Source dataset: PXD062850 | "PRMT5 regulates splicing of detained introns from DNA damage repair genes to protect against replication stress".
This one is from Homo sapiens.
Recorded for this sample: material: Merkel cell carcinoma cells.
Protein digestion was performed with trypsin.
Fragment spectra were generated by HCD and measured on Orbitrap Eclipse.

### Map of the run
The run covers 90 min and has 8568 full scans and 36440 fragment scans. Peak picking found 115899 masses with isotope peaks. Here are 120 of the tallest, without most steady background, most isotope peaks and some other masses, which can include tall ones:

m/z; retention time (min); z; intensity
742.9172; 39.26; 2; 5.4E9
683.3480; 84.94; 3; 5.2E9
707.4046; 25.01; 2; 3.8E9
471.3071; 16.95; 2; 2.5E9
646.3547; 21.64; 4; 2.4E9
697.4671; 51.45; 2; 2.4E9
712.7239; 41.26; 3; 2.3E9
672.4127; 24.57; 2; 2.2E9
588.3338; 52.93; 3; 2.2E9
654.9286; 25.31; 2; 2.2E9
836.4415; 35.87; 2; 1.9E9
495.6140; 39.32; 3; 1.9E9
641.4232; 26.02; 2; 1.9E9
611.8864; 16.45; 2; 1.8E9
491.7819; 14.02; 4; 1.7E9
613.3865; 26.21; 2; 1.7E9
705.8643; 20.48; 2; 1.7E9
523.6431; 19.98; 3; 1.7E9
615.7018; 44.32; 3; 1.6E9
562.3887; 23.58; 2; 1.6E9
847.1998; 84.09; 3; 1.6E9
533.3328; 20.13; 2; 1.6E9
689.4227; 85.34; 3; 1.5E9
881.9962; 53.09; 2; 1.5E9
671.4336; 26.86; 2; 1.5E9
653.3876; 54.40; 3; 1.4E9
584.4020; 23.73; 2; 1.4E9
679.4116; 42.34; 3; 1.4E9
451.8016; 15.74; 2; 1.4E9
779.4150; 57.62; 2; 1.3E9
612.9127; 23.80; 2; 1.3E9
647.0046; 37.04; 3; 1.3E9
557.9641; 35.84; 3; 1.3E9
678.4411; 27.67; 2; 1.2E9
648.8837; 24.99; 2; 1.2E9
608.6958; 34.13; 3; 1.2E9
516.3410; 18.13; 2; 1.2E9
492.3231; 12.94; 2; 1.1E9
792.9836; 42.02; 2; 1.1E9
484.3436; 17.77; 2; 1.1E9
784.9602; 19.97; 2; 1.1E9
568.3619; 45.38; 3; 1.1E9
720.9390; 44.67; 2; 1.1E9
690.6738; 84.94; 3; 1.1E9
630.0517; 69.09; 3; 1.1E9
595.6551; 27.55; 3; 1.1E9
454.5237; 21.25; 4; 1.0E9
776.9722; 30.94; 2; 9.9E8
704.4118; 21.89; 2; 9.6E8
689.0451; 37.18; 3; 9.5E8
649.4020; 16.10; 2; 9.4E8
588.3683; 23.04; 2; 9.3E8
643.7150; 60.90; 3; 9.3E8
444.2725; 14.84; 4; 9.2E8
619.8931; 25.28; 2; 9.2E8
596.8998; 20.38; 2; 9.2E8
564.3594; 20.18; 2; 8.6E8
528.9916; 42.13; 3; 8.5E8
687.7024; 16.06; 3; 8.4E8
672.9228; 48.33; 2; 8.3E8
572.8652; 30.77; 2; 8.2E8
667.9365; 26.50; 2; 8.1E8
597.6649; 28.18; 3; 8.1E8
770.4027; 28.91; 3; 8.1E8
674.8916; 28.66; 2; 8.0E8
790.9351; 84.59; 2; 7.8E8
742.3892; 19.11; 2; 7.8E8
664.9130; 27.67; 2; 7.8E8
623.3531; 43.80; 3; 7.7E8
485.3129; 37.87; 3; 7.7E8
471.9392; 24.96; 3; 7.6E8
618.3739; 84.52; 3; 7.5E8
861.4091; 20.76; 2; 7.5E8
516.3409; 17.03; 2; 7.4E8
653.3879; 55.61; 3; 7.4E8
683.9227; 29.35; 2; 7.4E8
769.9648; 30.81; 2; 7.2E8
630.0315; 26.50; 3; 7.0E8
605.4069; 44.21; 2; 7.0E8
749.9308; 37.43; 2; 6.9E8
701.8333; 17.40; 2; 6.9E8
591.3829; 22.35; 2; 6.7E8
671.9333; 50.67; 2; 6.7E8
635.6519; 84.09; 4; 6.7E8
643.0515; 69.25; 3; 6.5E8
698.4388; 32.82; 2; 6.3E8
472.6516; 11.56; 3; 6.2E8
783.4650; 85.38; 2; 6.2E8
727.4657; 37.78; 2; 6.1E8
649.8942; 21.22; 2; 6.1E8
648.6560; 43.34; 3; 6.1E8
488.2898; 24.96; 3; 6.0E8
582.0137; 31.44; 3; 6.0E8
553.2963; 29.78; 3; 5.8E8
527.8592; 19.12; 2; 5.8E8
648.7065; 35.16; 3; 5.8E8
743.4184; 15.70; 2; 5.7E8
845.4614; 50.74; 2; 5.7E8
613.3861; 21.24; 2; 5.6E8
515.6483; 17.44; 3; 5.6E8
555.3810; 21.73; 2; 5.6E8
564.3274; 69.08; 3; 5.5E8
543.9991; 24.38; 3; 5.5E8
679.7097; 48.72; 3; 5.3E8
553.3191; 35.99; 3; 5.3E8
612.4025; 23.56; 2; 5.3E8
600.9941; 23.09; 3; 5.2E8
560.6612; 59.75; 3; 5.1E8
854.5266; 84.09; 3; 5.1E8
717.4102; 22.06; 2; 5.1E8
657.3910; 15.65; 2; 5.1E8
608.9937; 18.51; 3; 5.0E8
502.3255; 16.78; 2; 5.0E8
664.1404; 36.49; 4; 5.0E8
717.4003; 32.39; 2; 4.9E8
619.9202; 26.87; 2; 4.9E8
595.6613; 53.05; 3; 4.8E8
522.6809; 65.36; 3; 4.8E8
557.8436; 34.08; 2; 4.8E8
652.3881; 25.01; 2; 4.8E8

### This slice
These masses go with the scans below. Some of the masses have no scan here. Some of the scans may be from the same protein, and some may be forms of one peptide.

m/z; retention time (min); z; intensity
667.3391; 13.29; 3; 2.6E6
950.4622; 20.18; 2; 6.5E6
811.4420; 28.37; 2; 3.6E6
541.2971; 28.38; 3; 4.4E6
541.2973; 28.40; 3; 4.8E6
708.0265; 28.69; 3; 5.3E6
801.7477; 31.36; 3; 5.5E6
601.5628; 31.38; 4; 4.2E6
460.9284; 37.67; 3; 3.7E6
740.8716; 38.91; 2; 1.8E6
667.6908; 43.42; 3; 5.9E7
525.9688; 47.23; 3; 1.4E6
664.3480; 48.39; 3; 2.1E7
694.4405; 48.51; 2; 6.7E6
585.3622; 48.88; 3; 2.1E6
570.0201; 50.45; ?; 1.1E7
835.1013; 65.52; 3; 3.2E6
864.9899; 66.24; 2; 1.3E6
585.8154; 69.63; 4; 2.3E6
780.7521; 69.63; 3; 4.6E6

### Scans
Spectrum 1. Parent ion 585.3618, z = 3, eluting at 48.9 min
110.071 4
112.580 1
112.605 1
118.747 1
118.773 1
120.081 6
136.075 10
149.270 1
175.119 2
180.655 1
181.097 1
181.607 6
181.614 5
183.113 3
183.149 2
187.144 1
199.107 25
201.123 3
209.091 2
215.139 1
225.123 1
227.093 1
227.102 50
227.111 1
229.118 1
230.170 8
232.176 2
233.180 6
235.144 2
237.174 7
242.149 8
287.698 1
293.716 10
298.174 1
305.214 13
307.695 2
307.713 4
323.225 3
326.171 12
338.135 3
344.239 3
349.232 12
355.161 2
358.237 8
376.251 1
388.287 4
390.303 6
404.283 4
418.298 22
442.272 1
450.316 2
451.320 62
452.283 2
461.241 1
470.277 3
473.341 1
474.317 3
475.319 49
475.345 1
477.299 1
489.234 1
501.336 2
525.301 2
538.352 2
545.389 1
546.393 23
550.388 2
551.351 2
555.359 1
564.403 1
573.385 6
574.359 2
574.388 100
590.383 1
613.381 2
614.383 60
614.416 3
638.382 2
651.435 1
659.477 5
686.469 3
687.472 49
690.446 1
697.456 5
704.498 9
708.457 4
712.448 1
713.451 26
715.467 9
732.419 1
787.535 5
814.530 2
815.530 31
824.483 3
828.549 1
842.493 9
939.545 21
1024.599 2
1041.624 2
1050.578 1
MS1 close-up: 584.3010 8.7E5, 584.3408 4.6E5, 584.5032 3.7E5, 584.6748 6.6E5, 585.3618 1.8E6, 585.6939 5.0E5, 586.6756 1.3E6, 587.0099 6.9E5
Ranking:
* [TMTpro]-LGVLQPEVYK[TMTpro]: 99%
Annotated peaks: 451.32 = y(1) +K[TMTpro], 614.38 = y(2) +Y, 307.70 = y(2)²⁺, 713.45 = y(3) +V, 842.49 = y(4) +E, 939.55 = y(5) +P, 470.28 = y(5)²⁺, 418.30 = b(1) +[TMTpro]-L, 475.32 = b(2) +G, 574.39 = b(3) +V, 687.47 = b(4) +L, 815.53 = b(5) +Q, 1041.62 = b(7) +PE, 824.48 = y(4)-H2O, 1050.58 = y(6)-NH3, 525.30 = y(6)-H2O²⁺, 1024.60 = b(7)-NH3, 390.30 = a(1), 546.39 = a(3), 659.48 = a(4), 787.54 = a(5), 199.11 = int. PE-CO, 201.12 = int. EV-CO, 209.09 = int. PE-H2O, 227.10 = int. PE, 229.12 = int. EV, 242.15 = int. LQ, 326.17 = int. PEV, 355.16 = int. QPE, 489.23 = int. PEVY, 136.08 = immonium Y, 305.21 = whole tag

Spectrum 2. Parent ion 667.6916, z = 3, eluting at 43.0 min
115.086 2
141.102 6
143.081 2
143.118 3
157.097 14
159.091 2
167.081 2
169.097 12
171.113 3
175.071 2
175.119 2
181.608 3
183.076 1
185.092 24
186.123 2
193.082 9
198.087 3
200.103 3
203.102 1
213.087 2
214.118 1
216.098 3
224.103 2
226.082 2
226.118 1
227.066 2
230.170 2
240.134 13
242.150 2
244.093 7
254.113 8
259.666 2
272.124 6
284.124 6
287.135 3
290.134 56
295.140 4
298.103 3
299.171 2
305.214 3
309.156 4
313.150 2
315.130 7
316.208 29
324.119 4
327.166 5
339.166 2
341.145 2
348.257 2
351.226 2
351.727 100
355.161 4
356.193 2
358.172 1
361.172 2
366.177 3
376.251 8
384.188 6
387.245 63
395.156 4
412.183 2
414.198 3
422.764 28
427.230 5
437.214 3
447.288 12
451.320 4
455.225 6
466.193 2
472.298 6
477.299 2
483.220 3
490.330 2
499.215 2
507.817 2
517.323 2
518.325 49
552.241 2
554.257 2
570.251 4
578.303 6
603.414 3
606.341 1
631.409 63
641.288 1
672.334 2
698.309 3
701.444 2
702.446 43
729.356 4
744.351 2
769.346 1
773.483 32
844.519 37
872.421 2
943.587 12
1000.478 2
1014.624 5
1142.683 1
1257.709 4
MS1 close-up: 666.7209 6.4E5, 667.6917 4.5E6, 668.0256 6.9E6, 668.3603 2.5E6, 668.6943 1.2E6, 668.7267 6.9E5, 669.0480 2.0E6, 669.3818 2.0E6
Ranking:
* [TMTpro]-AAALAAAVAQDPAASGAPSS: 99%
Annotated peaks: 193.08 = y(2) +SS, 290.13 = y(3) +P, 361.17 = y(4) +A, 744.35 = y(9), 376.25 = b(1) +[TMTpro]-A, 447.29 = b(2) +A, 518.33 = b(3) +A, 631.41 = b(4) +L, 702.45 = b(5) +A, 773.48 = b(6) +A, 844.52 = b(7) +A, 943.59 = b(8) +V, 1014.62 = b(9) +A, 1142.68 = b(10) +Q, 1257.71 = b(11) +D, 175.07 = y(2)-H2O, 272.12 = y(3)-H2O, 348.26 = a(1), 490.33 = a(3), 603.41 = a(4), 115.09 = int. AA-CO, 141.10 = int. PA-CO, 143.08 = int. AA, 143.12 = int. AV-CO, 157.10 = int. PS-CO, 167.08 = int. PS-H2O, 169.10 = int. PA, 171.11 = int. AV, 185.09 = int. PS, 198.09 = int. ASG-H2O, 200.10 = int. AQ, 213.09 = int. DP, 214.12 = int. AAA, 216.10 = int. ASG, 226.12 = int. GAP, 240.13 = int. PAA, 242.15 = int. AAV, 244.09 = int. QD, 284.12 = int. DPA, 287.14 = int. AASG, 299.17 = int. VAQ, 313.15 = int. SGAP, 315.13 = int. AQD, 327.17 = int. PAAS, 341.15 = int. QDP, 355.16 = int. DPAA, 384.19 = int. PAASG, 412.18 = int. AQDP, 414.20 = int. VAQD, 455.23 = int. PAASGA, 305.21 = whole tag

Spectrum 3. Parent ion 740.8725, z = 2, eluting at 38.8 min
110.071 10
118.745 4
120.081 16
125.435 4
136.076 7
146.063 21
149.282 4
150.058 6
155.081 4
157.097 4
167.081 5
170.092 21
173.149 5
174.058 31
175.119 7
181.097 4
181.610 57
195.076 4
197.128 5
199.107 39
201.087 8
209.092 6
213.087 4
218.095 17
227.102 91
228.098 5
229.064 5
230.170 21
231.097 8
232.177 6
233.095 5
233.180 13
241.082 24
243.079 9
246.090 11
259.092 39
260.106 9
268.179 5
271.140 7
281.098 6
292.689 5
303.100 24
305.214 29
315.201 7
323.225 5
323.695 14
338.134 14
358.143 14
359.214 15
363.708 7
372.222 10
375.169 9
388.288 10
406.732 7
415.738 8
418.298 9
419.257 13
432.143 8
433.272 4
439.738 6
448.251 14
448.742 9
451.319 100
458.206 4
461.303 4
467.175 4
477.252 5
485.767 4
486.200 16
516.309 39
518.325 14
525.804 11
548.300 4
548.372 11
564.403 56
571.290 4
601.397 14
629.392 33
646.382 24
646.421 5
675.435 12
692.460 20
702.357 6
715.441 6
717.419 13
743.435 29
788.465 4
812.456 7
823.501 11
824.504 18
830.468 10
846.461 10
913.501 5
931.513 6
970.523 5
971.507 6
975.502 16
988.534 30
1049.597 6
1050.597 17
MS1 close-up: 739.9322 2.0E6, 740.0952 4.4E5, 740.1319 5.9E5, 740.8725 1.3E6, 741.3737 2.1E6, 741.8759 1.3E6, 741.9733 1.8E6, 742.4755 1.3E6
Ranking:
* [Acetyl]-MEEPEMQLK[TMTpro]: 99%
Annotated peaks: 451.32 = y(1) +K[TMTpro], 564.40 = y(2) +L, 692.46 = y(3) +Q, 823.50 = y(4) +M, 1049.60 = y(6) +PE, 174.06 = b(1) +[Acetyl]-M, 303.10 = b(2) +E, 432.14 = b(3) +E, 675.44 = y(3)-NH3, 146.06 = a(1), 358.14 = int. PEM, 486.20 = int. PEMQ, 305.21 = whole tag

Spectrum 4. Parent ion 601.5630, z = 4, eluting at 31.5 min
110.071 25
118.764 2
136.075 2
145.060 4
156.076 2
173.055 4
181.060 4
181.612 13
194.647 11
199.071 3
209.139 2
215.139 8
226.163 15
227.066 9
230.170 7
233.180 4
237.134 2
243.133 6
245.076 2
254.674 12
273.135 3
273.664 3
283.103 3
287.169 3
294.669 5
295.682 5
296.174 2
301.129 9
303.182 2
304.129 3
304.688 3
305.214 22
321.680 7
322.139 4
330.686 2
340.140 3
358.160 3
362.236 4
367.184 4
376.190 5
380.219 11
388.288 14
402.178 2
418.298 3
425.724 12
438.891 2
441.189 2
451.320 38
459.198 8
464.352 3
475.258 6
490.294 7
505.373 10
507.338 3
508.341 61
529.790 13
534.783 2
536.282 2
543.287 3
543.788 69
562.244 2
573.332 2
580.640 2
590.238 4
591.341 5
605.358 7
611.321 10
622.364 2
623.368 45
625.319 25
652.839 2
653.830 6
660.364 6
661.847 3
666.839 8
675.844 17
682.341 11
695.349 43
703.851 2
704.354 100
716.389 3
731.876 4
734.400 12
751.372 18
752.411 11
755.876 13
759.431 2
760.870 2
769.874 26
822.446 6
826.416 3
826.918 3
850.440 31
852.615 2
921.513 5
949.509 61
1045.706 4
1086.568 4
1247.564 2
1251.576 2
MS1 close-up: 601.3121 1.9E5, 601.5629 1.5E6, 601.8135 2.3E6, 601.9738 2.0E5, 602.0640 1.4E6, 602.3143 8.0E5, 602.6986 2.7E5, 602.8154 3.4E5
Ranking:
* [TMTpro]-GQTC[Carbamidomethyl]VVHYTGMLEDGK[TMTpro]: 99%
Annotated peaks: 451.32 = y(1) +K[TMTpro], 226.16 = y(1)²⁺, 508.34 = y(2) +G, 254.67 = y(2)²⁺, 623.37 = y(3) +D, 752.41 = y(4) +E, 362.24 = b(1) +[TMTpro]-G, 490.29 = b(2) +Q, 591.34 = b(3) +T, 751.37 = b(4) +C[Carbamidomethyl], 850.44 = b(5) +V, 949.51 = b(6) +V, 1086.57 = b(7) +H, 543.79 = b(7)²⁺, 625.32 = b(8)²⁺ +Y, 675.84 = b(9)²⁺ +T, 704.35 = b(10)²⁺ +G, 769.87 = b(11)²⁺ +M, 826.42 = b(12)²⁺ +L, 605.36 = y(3)-H2O, 303.18 = y(3)-H2O²⁺, 734.40 = y(4)-H2O, 573.33 = b(3)-H2O, 534.78 = b(7)-H2O²⁺, 666.84 = b(9)-H2O²⁺, 695.35 = b(10)-H2O²⁺, 760.87 = b(11)-H2O²⁺, 822.45 = a(5), 921.51 = a(6), 145.06 = int. DG-CO, 173.06 = int. DG, 209.14 = int. VH-CO, 215.14 = int. LE-CO, 227.07 = int. ED-H2O, 237.13 = int. VH, 243.13 = int. LE, 245.08 = int. ED, 273.14 = int. HY-CO, 301.13 = int. HY, 304.13 = int. YTG-H2O, 322.14 = int. YTG, 358.16 = int. LED, 402.18 = int. HYT, 459.20 = int. HYTG, 110.07 = immonium H, 136.08 = immonium Y, 305.21 = whole tag, 826.92 = b(12)²⁺+i

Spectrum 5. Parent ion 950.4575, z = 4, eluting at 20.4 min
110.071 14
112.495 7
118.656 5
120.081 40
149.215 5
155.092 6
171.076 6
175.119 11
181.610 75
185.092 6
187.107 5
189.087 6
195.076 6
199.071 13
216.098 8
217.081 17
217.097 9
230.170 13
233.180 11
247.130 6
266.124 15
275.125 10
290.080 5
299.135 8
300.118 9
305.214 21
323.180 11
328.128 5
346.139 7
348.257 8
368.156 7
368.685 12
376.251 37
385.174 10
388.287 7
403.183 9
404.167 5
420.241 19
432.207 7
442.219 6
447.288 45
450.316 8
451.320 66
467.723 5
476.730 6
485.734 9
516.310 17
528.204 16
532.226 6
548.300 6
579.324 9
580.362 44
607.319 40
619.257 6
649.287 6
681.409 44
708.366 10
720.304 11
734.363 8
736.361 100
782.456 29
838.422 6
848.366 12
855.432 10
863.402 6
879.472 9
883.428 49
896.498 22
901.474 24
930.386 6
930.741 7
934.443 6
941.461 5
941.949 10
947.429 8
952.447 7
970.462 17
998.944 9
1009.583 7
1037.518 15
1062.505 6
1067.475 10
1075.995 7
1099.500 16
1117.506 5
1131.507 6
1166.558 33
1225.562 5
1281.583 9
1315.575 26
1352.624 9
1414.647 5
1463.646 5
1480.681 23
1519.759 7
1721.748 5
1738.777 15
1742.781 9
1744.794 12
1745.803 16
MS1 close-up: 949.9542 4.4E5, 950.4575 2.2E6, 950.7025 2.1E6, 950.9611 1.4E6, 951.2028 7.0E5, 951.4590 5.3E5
Ranking:
* [TMTpro]-AAC[Carbamidomethyl]EFSETDVTNTEHHQPSNNDLNTTEK[TMTpro] selected as M+1: 80%
Annotated peaks: 451.32 = y(1) +K[TMTpro], 580.36 = y(2) +E, 681.41 = y(3) +T, 782.46 = y(4) +T, 896.50 = y(5) +N, 1009.58 = y(6) +L, 376.25 = b(1) +[TMTpro]-A, 447.29 = b(2) +A, 607.32 = b(3) +C[Carbamidomethyl], 736.36 = b(4) +E, 883.43 = b(5) +F, 970.46 = b(6) +S, 1099.50 = b(7) +E, 1315.58 = b(9) +TD, 1414.65 = b(10) +V, 998.94 = b(15)²⁺, 1067.48 = b(16)²⁺ +H, 1131.51 = b(17)²⁺ +Q, 879.47 = y(5)-NH3, 1519.76 = y(11)-NH3, 952.45 = b(6)-H2O, 348.26 = a(1), 579.32 = a(3), 708.37 = a(4), 855.43 = a(5), 185.09 = int. PS, 189.09 = int. SE-CO, 199.07 = int. SE-H2O, 216.10 = int. TN, 217.08 = int. SE, 247.13 = int. HH-CO, 266.12 = int. HQ, 275.13 = int. HH, 290.08 = int. C[Carbamidomethyl]E, 299.14 = int. PSN, 368.16 = int. TEH, 403.18 = int. HHQ, 404.17 = int. EHH, 528.20 = int. PSNND, 532.23 = int. EHHQ, 110.07 = immonium H, 120.08 = immonium F, 305.21 = whole tag

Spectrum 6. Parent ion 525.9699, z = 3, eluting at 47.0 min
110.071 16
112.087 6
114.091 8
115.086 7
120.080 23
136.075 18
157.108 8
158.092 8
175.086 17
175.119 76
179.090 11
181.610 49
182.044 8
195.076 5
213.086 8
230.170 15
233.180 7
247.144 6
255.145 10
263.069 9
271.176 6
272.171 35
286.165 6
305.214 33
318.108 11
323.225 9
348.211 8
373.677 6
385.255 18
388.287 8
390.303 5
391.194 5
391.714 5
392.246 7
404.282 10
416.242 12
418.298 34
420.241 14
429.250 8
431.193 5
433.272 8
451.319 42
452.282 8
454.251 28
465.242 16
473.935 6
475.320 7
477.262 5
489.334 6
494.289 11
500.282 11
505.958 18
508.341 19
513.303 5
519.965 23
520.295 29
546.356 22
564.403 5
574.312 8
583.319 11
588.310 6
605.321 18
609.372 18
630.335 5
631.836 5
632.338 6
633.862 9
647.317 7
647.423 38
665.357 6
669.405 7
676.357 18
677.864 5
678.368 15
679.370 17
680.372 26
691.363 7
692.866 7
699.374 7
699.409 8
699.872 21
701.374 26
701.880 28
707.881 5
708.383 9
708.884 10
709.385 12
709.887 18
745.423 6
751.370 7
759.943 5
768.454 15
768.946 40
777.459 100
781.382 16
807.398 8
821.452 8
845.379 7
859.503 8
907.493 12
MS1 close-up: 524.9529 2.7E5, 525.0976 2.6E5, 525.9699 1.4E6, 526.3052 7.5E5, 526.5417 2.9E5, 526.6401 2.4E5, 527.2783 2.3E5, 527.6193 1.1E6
Ranking: unidentified

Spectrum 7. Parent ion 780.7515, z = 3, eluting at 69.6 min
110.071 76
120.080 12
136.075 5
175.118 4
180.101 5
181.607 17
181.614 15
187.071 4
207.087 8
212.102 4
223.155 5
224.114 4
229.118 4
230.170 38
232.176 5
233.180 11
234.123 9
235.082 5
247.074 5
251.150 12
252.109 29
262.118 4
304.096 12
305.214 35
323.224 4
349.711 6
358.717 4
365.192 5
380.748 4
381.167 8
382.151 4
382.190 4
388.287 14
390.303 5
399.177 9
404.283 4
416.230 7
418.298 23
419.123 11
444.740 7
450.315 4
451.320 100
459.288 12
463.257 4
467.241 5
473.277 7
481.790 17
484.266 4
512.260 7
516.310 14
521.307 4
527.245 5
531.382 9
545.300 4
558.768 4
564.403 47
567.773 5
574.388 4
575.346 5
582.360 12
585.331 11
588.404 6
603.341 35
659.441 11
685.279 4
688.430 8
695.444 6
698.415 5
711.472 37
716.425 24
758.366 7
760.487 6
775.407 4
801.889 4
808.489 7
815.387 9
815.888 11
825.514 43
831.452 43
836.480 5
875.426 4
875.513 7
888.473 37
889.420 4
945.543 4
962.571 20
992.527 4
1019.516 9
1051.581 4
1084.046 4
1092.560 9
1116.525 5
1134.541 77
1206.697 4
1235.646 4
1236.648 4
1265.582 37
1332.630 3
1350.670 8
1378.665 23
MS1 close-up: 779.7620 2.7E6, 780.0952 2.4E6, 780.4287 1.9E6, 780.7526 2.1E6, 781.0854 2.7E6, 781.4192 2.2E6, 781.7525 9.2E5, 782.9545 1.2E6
Ranking:
* [TMTpro]-PGGSLDGMDMLHNFLK[TMTpro]: 99%
Annotated peaks: 451.32 = y(1) +K[TMTpro], 564.40 = y(2) +L, 711.47 = y(3) +F, 825.51 = y(4) +N, 962.57 = y(5) +H, 481.79 = y(5)²⁺, 1206.70 = y(7) +ML, 459.29 = b(2) +[TMTpro]-PG, 516.31 = b(3) +G, 603.34 = b(4) +S, 716.43 = b(5) +L, 831.45 = b(6) +D, 888.47 = b(7) +G, 1019.52 = b(8) +M, 1134.54 = b(9) +D, 1265.58 = b(10) +M, 1378.67 = b(11) +L, 758.37 = b(12)²⁺ +H, 815.39 = b(13)²⁺ +N, 808.49 = y(4)-NH3, 945.54 = y(5)-NH3, 473.28 = y(5)-NH3²⁺, 585.33 = b(4)-H2O, 698.42 = b(5)-H2O, 1116.53 = b(9)-H2O, 575.35 = a(4), 688.43 = a(5), 1350.67 = a(11), 223.16 = int. LH-CO, 224.11 = int. HN-CO, 229.12 = int. LD, 234.12 = int. NF-CO, 247.07 = int. MD, 251.15 = int. LH, 252.11 = int. HN, 262.12 = int. NF, 304.10 = int. DGM, 365.19 = int. LHN, 382.19 = int. MLH, 399.18 = int. HNF, 419.12 = int. DGMD, 512.26 = int. LHNF, 110.07 = immonium H, 120.08 = immonium F, 305.21 = whole tag, 815.89 = b(13)²⁺+i

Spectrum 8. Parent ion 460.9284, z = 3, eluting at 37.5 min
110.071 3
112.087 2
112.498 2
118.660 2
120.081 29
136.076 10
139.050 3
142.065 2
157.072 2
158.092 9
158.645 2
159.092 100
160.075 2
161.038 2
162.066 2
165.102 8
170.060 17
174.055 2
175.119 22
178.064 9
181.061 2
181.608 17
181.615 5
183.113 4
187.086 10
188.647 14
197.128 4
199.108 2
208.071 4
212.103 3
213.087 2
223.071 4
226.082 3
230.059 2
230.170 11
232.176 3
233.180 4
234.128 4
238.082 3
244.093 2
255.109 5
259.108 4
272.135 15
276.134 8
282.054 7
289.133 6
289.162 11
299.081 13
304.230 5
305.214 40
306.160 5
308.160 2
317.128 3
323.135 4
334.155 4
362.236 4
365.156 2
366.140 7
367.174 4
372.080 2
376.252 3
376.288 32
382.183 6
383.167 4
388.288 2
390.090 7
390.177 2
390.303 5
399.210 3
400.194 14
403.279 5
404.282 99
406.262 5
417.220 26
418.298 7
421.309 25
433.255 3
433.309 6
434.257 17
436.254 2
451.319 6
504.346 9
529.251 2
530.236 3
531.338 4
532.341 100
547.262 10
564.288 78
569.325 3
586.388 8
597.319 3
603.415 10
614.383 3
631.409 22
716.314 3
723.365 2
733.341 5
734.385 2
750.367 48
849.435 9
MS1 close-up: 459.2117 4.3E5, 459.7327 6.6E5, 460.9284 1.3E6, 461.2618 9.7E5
Ranking:
* [TMTpro]-VQVWFQNR: 99%
Annotated peaks: 175.12 = y(1) +R, 289.16 = y(2) +N, 417.22 = y(3) +Q, 564.29 = y(4) +F, 750.37 = y(5) +W, 849.44 = y(6) +V, 404.28 = b(1) +[TMTpro]-V, 532.34 = b(2) +Q, 631.41 = b(3) +V, 158.09 = y(1)-NH3, 272.14 = y(2)-NH3, 399.21 = y(3)-H2O, 400.19 = y(3)-NH3, 547.26 = y(4)-NH3, 733.34 = y(5)-NH3, 367.17 = y(5)-NH3²⁺, 614.38 = b(3)-NH3, 376.29 = a(1), 504.35 = a(2), 603.42 = a(3), 276.13 = int. FQ, 306.16 = int. WF-CO, 334.16 = int. WF, 390.18 = int. FQN, 112.09 = immonium R-NH3, 120.08 = immonium F, 159.09 = immonium W, 305.21 = whole tag

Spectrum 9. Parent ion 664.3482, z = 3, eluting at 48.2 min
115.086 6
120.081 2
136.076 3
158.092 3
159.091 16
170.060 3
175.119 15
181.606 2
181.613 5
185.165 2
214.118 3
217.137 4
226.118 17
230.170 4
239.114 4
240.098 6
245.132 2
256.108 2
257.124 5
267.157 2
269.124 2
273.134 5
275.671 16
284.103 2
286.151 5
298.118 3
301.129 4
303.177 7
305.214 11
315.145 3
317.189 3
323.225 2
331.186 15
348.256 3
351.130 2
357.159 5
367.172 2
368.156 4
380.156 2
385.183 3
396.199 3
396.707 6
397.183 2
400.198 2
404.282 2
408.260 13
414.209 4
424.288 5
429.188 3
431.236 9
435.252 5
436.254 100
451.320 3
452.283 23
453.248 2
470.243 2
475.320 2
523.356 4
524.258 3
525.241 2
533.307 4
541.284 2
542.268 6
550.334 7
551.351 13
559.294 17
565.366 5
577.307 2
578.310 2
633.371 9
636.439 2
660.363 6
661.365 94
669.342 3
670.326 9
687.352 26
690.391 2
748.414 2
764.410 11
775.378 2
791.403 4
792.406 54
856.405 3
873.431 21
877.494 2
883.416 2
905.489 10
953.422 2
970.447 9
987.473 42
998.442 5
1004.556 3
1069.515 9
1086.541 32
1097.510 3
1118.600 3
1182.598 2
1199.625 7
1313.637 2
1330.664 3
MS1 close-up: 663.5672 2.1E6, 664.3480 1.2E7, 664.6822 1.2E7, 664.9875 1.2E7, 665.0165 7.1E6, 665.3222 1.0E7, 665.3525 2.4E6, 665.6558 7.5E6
Ranking:
* [TMTpro]-MPQMIVNWQQQQR: 99%
Annotated peaks: 175.12 = y(1) +R, 303.18 = y(2) +Q, 431.24 = y(3) +Q, 559.29 = y(4) +Q, 687.35 = y(5) +Q, 873.43 = y(6) +W, 987.47 = y(7) +N, 1086.54 = y(8) +V, 1199.63 = y(9) +I, 1330.66 = y(10) +M, 436.25 = b(1) +[TMTpro]-M, 533.31 = b(2) +P, 661.37 = b(3) +Q, 792.41 = b(4) +M, 905.49 = b(5) +I, 1004.56 = b(6) +V, 1118.60 = b(7) +N, 158.09 = y(1)-NH3, 286.15 = y(2)-NH3, 414.21 = y(3)-NH3, 541.28 = y(4)-H2O, 542.27 = y(4)-NH3, 670.33 = y(5)-NH3, 856.41 = y(6)-NH3, 970.45 = y(7)-NH3, 1069.52 = y(8)-NH3, 1182.60 = y(9)-NH3, 1313.64 = y(10)-NH3, 775.38 = b(4)-NH3, 408.26 = a(1), 633.37 = a(3), 764.41 = a(4), 877.49 = a(5), 214.12 = int. VN, 217.14 = int. MI-CO, 226.12 = int. PQ, 245.13 = int. MI, 257.12 = int. QQ, 273.13 = int. NW-CO, 301.13 = int. NW, 315.15 = int. WQ, 357.16 = int. PQM, 385.18 = int. QQQ, 400.20 = int. VNW, 429.19 = int. NWQ, 470.24 = int. PQMI, 159.09 = immonium W, 305.21 = whole tag

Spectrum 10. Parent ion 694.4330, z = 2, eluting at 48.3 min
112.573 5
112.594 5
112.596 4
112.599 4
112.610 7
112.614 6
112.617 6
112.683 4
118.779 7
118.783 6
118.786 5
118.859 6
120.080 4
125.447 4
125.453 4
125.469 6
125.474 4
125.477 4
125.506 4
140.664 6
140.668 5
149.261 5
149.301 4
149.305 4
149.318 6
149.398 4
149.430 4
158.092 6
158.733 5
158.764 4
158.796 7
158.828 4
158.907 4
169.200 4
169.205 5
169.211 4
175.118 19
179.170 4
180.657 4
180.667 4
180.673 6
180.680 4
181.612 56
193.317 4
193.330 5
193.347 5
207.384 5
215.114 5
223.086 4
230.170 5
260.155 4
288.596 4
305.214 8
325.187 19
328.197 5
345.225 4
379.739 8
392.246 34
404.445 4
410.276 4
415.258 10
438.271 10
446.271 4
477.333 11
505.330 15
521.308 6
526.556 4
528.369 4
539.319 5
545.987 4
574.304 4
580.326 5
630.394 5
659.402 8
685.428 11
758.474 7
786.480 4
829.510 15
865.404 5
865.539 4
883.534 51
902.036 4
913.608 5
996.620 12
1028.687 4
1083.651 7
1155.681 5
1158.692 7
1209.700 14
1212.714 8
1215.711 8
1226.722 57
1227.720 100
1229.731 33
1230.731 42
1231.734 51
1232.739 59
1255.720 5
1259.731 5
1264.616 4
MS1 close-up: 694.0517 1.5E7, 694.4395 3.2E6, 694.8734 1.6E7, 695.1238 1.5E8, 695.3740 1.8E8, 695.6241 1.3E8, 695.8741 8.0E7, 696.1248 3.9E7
Ranking:
* [TMTpro]-SLPGVALTLGR: 99%
Annotated peaks: 175.12 = y(1) +R, 345.23 = y(3) +LG, 446.27 = y(4) +T, 630.39 = y(6) +AL, 786.48 = y(8) +GV, 883.53 = y(9) +P, 996.62 = y(10) +L, 392.25 = b(1) +[TMTpro]-S, 505.33 = b(2) +L, 659.40 = b(4) +PG, 758.47 = b(5) +V, 829.51 = b(6) +A, 158.09 = y(1)-NH3, 215.11 = y(2)-NH3, 328.20 = y(3)-NH3, 477.33 = a(2), 685.43 = prec-H2O²⁺, 325.19 = int. PGVA, 438.27 = int. PGVAL, 539.32 = int. PGVALT, 305.21 = whole tag

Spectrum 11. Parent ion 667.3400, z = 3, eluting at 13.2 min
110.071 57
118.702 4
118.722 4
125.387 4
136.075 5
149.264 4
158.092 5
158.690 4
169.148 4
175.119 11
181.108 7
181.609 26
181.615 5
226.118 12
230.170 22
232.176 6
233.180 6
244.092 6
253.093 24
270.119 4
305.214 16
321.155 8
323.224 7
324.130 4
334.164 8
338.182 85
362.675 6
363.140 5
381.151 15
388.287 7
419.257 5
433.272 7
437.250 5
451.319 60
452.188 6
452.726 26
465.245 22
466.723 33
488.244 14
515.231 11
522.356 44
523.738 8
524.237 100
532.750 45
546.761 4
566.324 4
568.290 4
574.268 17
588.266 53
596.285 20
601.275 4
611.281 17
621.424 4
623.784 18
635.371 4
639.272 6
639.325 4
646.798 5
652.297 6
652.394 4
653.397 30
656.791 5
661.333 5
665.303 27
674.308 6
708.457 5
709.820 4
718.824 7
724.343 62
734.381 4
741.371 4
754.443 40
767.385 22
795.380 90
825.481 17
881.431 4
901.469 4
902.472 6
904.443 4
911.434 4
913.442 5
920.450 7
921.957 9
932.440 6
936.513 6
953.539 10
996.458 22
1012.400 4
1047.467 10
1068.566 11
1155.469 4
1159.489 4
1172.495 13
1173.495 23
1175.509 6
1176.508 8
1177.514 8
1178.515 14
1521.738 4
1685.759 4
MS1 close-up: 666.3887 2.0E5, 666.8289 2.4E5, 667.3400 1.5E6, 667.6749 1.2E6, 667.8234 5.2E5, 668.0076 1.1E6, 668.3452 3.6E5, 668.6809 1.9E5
Ranking:
* [TMTpro]-C[Carbamidomethyl]MAGAHDQATMAK[TMTpro]: 99%
Annotated peaks: 451.32 = y(1) +K[TMTpro], 522.36 = y(2) +A, 653.40 = y(3) +M, 754.44 = y(4) +T, 825.48 = y(5) +A, 953.54 = y(6) +Q, 1068.57 = y(7) +D, 465.25 = b(1) +[TMTpro]-C[Carbamidomethyl], 596.29 = b(2) +M, 724.34 = b(4) +AG, 795.38 = b(5) +A, 932.44 = b(6) +H, 466.72 = b(6)²⁺, 1047.47 = b(7) +D, 524.24 = b(7)²⁺, 588.27 = b(8)²⁺ +Q, 623.78 = b(9)²⁺ +A, 674.31 = b(10)²⁺ +T, 936.51 = y(6)-NH3, 515.23 = b(7)-H2O²⁺, 665.30 = b(10)-H2O²⁺, 437.25 = a(1), 568.29 = a(2), 639.33 = a(3), 767.39 = a(5), 904.44 = a(6), 661.33 = prec-H2O³⁺, 244.09 = int. DQ, 253.09 = int. HD, 324.13 = int. AHD, 381.15 = int. HDQ, 452.19 = int. AHDQ, 110.07 = immonium H, 305.21 = whole tag

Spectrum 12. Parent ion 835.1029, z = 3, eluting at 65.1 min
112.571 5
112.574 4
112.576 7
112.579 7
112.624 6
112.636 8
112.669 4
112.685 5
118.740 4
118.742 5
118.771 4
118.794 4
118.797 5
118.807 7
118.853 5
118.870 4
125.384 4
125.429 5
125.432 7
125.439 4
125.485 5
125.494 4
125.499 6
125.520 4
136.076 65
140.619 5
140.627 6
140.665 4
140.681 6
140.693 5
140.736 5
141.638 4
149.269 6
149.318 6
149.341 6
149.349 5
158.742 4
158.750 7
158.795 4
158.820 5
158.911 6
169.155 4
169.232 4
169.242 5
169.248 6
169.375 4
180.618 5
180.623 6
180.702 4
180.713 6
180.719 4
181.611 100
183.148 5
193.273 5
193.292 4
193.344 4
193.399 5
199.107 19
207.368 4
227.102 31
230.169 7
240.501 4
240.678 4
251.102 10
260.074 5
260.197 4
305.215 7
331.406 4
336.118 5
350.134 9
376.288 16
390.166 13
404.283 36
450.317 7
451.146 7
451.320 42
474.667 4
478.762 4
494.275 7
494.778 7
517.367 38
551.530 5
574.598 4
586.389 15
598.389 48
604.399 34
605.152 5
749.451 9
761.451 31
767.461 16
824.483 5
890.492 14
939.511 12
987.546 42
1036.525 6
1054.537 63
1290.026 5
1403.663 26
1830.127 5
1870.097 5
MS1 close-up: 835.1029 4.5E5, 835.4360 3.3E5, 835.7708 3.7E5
Ranking:
* [TMTpro]-VISYGDDYADLPEYFK[TMTpro]: 99%
Annotated peaks: 451.32 = y(1) +K[TMTpro], 598.39 = y(2) +F, 761.45 = y(3) +Y, 890.49 = y(4) +E, 987.55 = y(5) +P, 494.28 = y(5)²⁺, 404.28 = b(1) +[TMTpro]-V, 517.37 = b(2) +I, 604.40 = b(3) +S, 767.46 = b(4) +Y, 824.48 = b(5) +G, 939.51 = b(6) +D, 1054.54 = b(7) +D, 1403.66 = b(10) +YAD, 586.39 = b(3)-H2O, 749.45 = b(4)-H2O, 1036.53 = b(7)-H2O, 376.29 = a(1), 199.11 = int. PE-CO, 227.10 = int. PE, 251.10 = int. SY, 336.12 = int. YGD, 350.13 = int. DYA, 390.17 = int. PEY, 451.15 = int. YGDD, 136.08 = immonium Y, 305.22 = whole tag, 494.78 = y(5)²⁺+i

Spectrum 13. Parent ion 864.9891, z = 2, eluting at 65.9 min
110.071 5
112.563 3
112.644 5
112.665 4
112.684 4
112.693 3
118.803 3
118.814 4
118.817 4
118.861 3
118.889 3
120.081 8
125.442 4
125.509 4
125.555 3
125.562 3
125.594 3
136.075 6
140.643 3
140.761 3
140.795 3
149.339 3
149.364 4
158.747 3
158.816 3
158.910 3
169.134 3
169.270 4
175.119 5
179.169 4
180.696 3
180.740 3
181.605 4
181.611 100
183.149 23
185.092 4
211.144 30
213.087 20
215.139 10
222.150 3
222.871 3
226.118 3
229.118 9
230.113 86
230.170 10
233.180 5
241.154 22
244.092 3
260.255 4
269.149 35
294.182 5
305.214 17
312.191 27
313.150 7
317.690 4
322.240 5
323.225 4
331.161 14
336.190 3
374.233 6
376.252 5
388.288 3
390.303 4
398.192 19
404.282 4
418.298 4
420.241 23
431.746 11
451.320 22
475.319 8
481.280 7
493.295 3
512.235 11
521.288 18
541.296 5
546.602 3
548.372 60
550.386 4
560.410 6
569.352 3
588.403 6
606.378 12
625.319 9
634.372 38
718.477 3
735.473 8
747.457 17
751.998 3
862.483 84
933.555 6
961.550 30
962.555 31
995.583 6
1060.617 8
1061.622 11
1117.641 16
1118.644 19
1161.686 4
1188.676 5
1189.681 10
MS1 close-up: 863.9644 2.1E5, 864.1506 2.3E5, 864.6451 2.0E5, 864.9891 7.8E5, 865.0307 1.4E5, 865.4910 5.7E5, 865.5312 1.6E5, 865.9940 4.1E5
Ranking:
* [TMTpro]-DTIIDVVGAPLTPN: 99%
Annotated peaks: 230.11 = y(2) +PN, 331.16 = y(3) +T, 541.30 = y(5) +PL, 420.24 = b(1) +[TMTpro]-D, 521.29 = b(2) +T, 634.37 = b(3) +I, 747.46 = b(4) +I, 862.48 = b(5) +D, 961.55 = b(6) +V, 1060.62 = b(7) +V, 1117.64 = b(8) +G, 1188.68 = b(9) +A, 213.09 = y(2)-NH3, 313.15 = y(3)-H2O, 493.30 = a(2), 606.38 = a(3), 933.56 = a(6), 226.12 = int. GAP, 294.18 = int. PLT-H2O, 312.19 = int. PLT, 305.21 = whole tag, 962.56 = b(6)+i, 1061.62 = b(7)+i, 1118.64 = b(8)+i

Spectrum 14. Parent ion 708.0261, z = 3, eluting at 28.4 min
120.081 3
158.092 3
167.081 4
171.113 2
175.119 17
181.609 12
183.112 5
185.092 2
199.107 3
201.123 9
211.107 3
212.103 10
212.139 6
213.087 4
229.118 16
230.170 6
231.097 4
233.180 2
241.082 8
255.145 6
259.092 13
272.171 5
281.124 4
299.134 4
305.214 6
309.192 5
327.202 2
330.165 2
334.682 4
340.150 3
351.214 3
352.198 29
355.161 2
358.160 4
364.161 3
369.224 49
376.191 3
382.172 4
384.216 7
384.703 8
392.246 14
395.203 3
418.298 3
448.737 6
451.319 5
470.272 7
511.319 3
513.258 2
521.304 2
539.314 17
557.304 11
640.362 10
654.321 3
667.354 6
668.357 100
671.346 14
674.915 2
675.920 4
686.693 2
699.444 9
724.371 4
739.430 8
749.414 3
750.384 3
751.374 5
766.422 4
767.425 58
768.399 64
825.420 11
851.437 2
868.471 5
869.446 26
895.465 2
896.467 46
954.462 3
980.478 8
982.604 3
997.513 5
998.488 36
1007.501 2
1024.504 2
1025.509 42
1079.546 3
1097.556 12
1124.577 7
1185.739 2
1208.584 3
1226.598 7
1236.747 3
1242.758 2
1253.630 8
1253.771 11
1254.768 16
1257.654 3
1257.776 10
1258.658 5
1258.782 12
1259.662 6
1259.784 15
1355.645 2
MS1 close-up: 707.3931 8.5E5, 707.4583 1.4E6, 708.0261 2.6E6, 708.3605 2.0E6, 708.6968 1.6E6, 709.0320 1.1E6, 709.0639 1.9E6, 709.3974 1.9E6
Ranking:
* [TMTpro]-SFEVEEVETPNSTPPR: 99%
Annotated peaks: 175.12 = y(1) +R, 272.17 = y(2) +P, 369.22 = y(3) +P, 470.27 = y(4) +T, 557.30 = y(5) +S, 671.35 = y(6) +N, 768.40 = y(7) +P, 384.70 = y(7)²⁺, 869.45 = y(8) +T, 998.49 = y(9) +E, 1097.56 = y(10) +V, 1226.60 = y(11) +E, 1355.65 = y(12) +E, 392.25 = b(1) +[TMTpro]-S, 539.31 = b(2) +F, 668.36 = b(3) +E, 767.43 = b(4) +V, 896.47 = b(5) +E, 1025.51 = b(6) +E, 1124.58 = b(7) +V, 1253.63 = b(8) +E, 158.09 = y(1)-NH3, 255.15 = y(2)-NH3, 351.21 = y(3)-H2O, 352.20 = y(3)-NH3, 654.32 = y(6)-NH3, 750.38 = y(7)-H2O, 751.37 = y(7)-NH3, 376.19 = y(7)-NH3²⁺, 851.44 = y(8)-H2O, 980.48 = y(9)-H2O, 1079.55 = y(10)-H2O, 1208.58 = y(11)-H2O, 521.30 = b(2)-H2O, 749.41 = b(4)-H2O, 1007.50 = b(6)-H2O, 511.32 = a(2), 640.36 = a(3), 739.43 = a(4), 868.47 = a(5), 997.51 = a(6), 171.11 = int. TP-CO, 199.11 = int. TP, 201.12 = int. EV-CO, 211.11 = int. EV-H2O, 212.10 = int. PN, 213.09 = int. ET-H2O, 229.12 = int. EV, 231.10 = int. ET, 241.08 = int. EE-H2O, 259.09 = int. EE, 281.12 = int. PNS-H2O, 299.13 = int. PNS, 330.17 = int. VET, 340.15 = int. EVE-H2O, 358.16 = int. EVE, 120.08 = immonium F, 305.21 = whole tag

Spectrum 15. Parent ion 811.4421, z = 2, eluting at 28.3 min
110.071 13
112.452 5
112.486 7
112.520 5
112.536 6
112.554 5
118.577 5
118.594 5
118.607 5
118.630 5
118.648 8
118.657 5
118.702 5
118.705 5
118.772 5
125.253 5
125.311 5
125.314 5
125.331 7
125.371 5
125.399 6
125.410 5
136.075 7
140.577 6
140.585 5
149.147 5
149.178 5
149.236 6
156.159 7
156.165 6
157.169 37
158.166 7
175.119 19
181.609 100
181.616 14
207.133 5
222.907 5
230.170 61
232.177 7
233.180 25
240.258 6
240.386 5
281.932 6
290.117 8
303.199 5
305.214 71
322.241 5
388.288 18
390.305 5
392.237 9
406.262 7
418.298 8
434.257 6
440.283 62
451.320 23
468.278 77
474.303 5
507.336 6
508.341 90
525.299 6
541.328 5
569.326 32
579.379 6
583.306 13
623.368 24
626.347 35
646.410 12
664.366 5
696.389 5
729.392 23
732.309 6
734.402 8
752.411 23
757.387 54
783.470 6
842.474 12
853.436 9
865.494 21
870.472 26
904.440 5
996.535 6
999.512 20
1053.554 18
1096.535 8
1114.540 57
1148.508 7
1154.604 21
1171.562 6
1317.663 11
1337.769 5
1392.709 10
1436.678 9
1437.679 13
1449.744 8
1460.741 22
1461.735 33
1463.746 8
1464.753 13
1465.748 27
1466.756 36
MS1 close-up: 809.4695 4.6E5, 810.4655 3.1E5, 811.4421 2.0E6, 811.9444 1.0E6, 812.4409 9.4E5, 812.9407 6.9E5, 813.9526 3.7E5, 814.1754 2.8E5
Relative to scan 4, this peptide measures about 781.35 Da lighter. Shared peaks include scan 4's y(1), y(2), y(3) and y(4).
Ranking:
* [TMTpro]-YTGMLEDGK[TMTpro]: 99%
Annotated peaks: 451.32 = y(1) +K[TMTpro], 508.34 = y(2) +G, 623.37 = y(3) +D, 752.41 = y(4) +E, 865.49 = y(5) +L, 996.54 = y(6) +M, 1053.55 = y(7) +G, 1154.60 = y(8) +T, 468.28 = b(1) +[TMTpro]-Y, 569.33 = b(2) +T, 626.35 = b(3) +G, 757.39 = b(4) +M, 870.47 = b(5) +L, 999.51 = b(6) +E, 1114.54 = b(7) +D, 1171.56 = b(8) +G, 734.40 = y(4)-H2O, 1096.54 = b(7)-H2O, 440.28 = a(1), 541.33 = a(2), 729.39 = a(4), 842.47 = a(5), 290.12 = int. TGM, 136.08 = immonium Y, 305.21 = whole tag

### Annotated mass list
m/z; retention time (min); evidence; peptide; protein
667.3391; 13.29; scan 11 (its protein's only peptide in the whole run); [TMTpro]-C[Carbamidomethyl]MAGAHDQATMAK[TMTpro]; ECSIT (rests on one peptide)
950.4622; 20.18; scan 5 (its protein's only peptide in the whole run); [TMTpro]-AAC[Carbamidomethyl]EFSETDVTNTEHHQPSNNDLNTTEK[TMTpro] selected as M+1 (uncertain); BRCA1, if the peptide is right (rests on one peptide)
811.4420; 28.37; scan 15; [TMTpro]-YTGMLEDGK[TMTpro]; FKBP1A (or a close relative)
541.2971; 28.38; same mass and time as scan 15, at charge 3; [TMTpro]-YTGMLEDGK[TMTpro]; FKBP1A (or a close relative)
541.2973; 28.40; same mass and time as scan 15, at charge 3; [TMTpro]-YTGMLEDGK[TMTpro]; FKBP1A (or a close relative)
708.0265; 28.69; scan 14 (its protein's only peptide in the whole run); [TMTpro]-SFEVEEVETPNSTPPR; SEPTIN9 (rests on one peptide)
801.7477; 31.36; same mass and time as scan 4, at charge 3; [TMTpro]-GQTC[Carbamidomethyl]VVHYTGMLEDGK[TMTpro]; FKBP1A
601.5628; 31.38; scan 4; [TMTpro]-GQTC[Carbamidomethyl]VVHYTGMLEDGK[TMTpro]; FKBP1A
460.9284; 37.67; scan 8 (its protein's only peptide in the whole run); [TMTpro]-VQVWFQNR; SHOX (or a close relative) (rests on one peptide)
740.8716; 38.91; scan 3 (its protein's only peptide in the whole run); [Acetyl]-MEEPEMQLK[TMTpro]; BORCS8 (rests on one peptide)
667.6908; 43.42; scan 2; [TMTpro]-AAALAAAVAQDPAASGAPSS; GADD45GIP1
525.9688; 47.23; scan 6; unknown; -
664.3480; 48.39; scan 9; [TMTpro]-MPQMIVNWQQQQR; GADD45GIP1
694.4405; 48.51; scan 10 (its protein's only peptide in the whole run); [TMTpro]-SLPGVALTLGR; PPP4R1 (rests on one peptide)
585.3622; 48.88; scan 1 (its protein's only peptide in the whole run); [TMTpro]-LGVLQPEVYK[TMTpro]; BRCA1 (rests on one peptide)
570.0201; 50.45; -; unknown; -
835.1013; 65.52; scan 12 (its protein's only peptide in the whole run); [TMTpro]-VISYGDDYADLPEYFK[TMTpro]; FAM118B (rests on one peptide)
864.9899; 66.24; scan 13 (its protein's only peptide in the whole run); [TMTpro]-DTIIDVVGAPLTPN; DMAP1 (rests on one peptide)
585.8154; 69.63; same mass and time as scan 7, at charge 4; [TMTpro]-PGGSLDGMDMLHNFLK[TMTpro]; NLN
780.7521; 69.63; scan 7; [TMTpro]-PGGSLDGMDMLHNFLK[TMTpro]; NLN

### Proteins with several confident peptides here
- Scans 2 and 9: 2 peptides of Large ribosomal subunit protein mL64 (GADD45GIP1, Q8TAE8). These scans cover residues 128-140 and 203-222 of its 222 residues.
- Scans 4 and 15: 2 peptides of Peptidyl-prolyl cis-trans isomerase FKBP1A (FKBP1A, P62942). These scans cover residues 20-35 of its 108 residues. 1 of the peptides could also come from a close relative.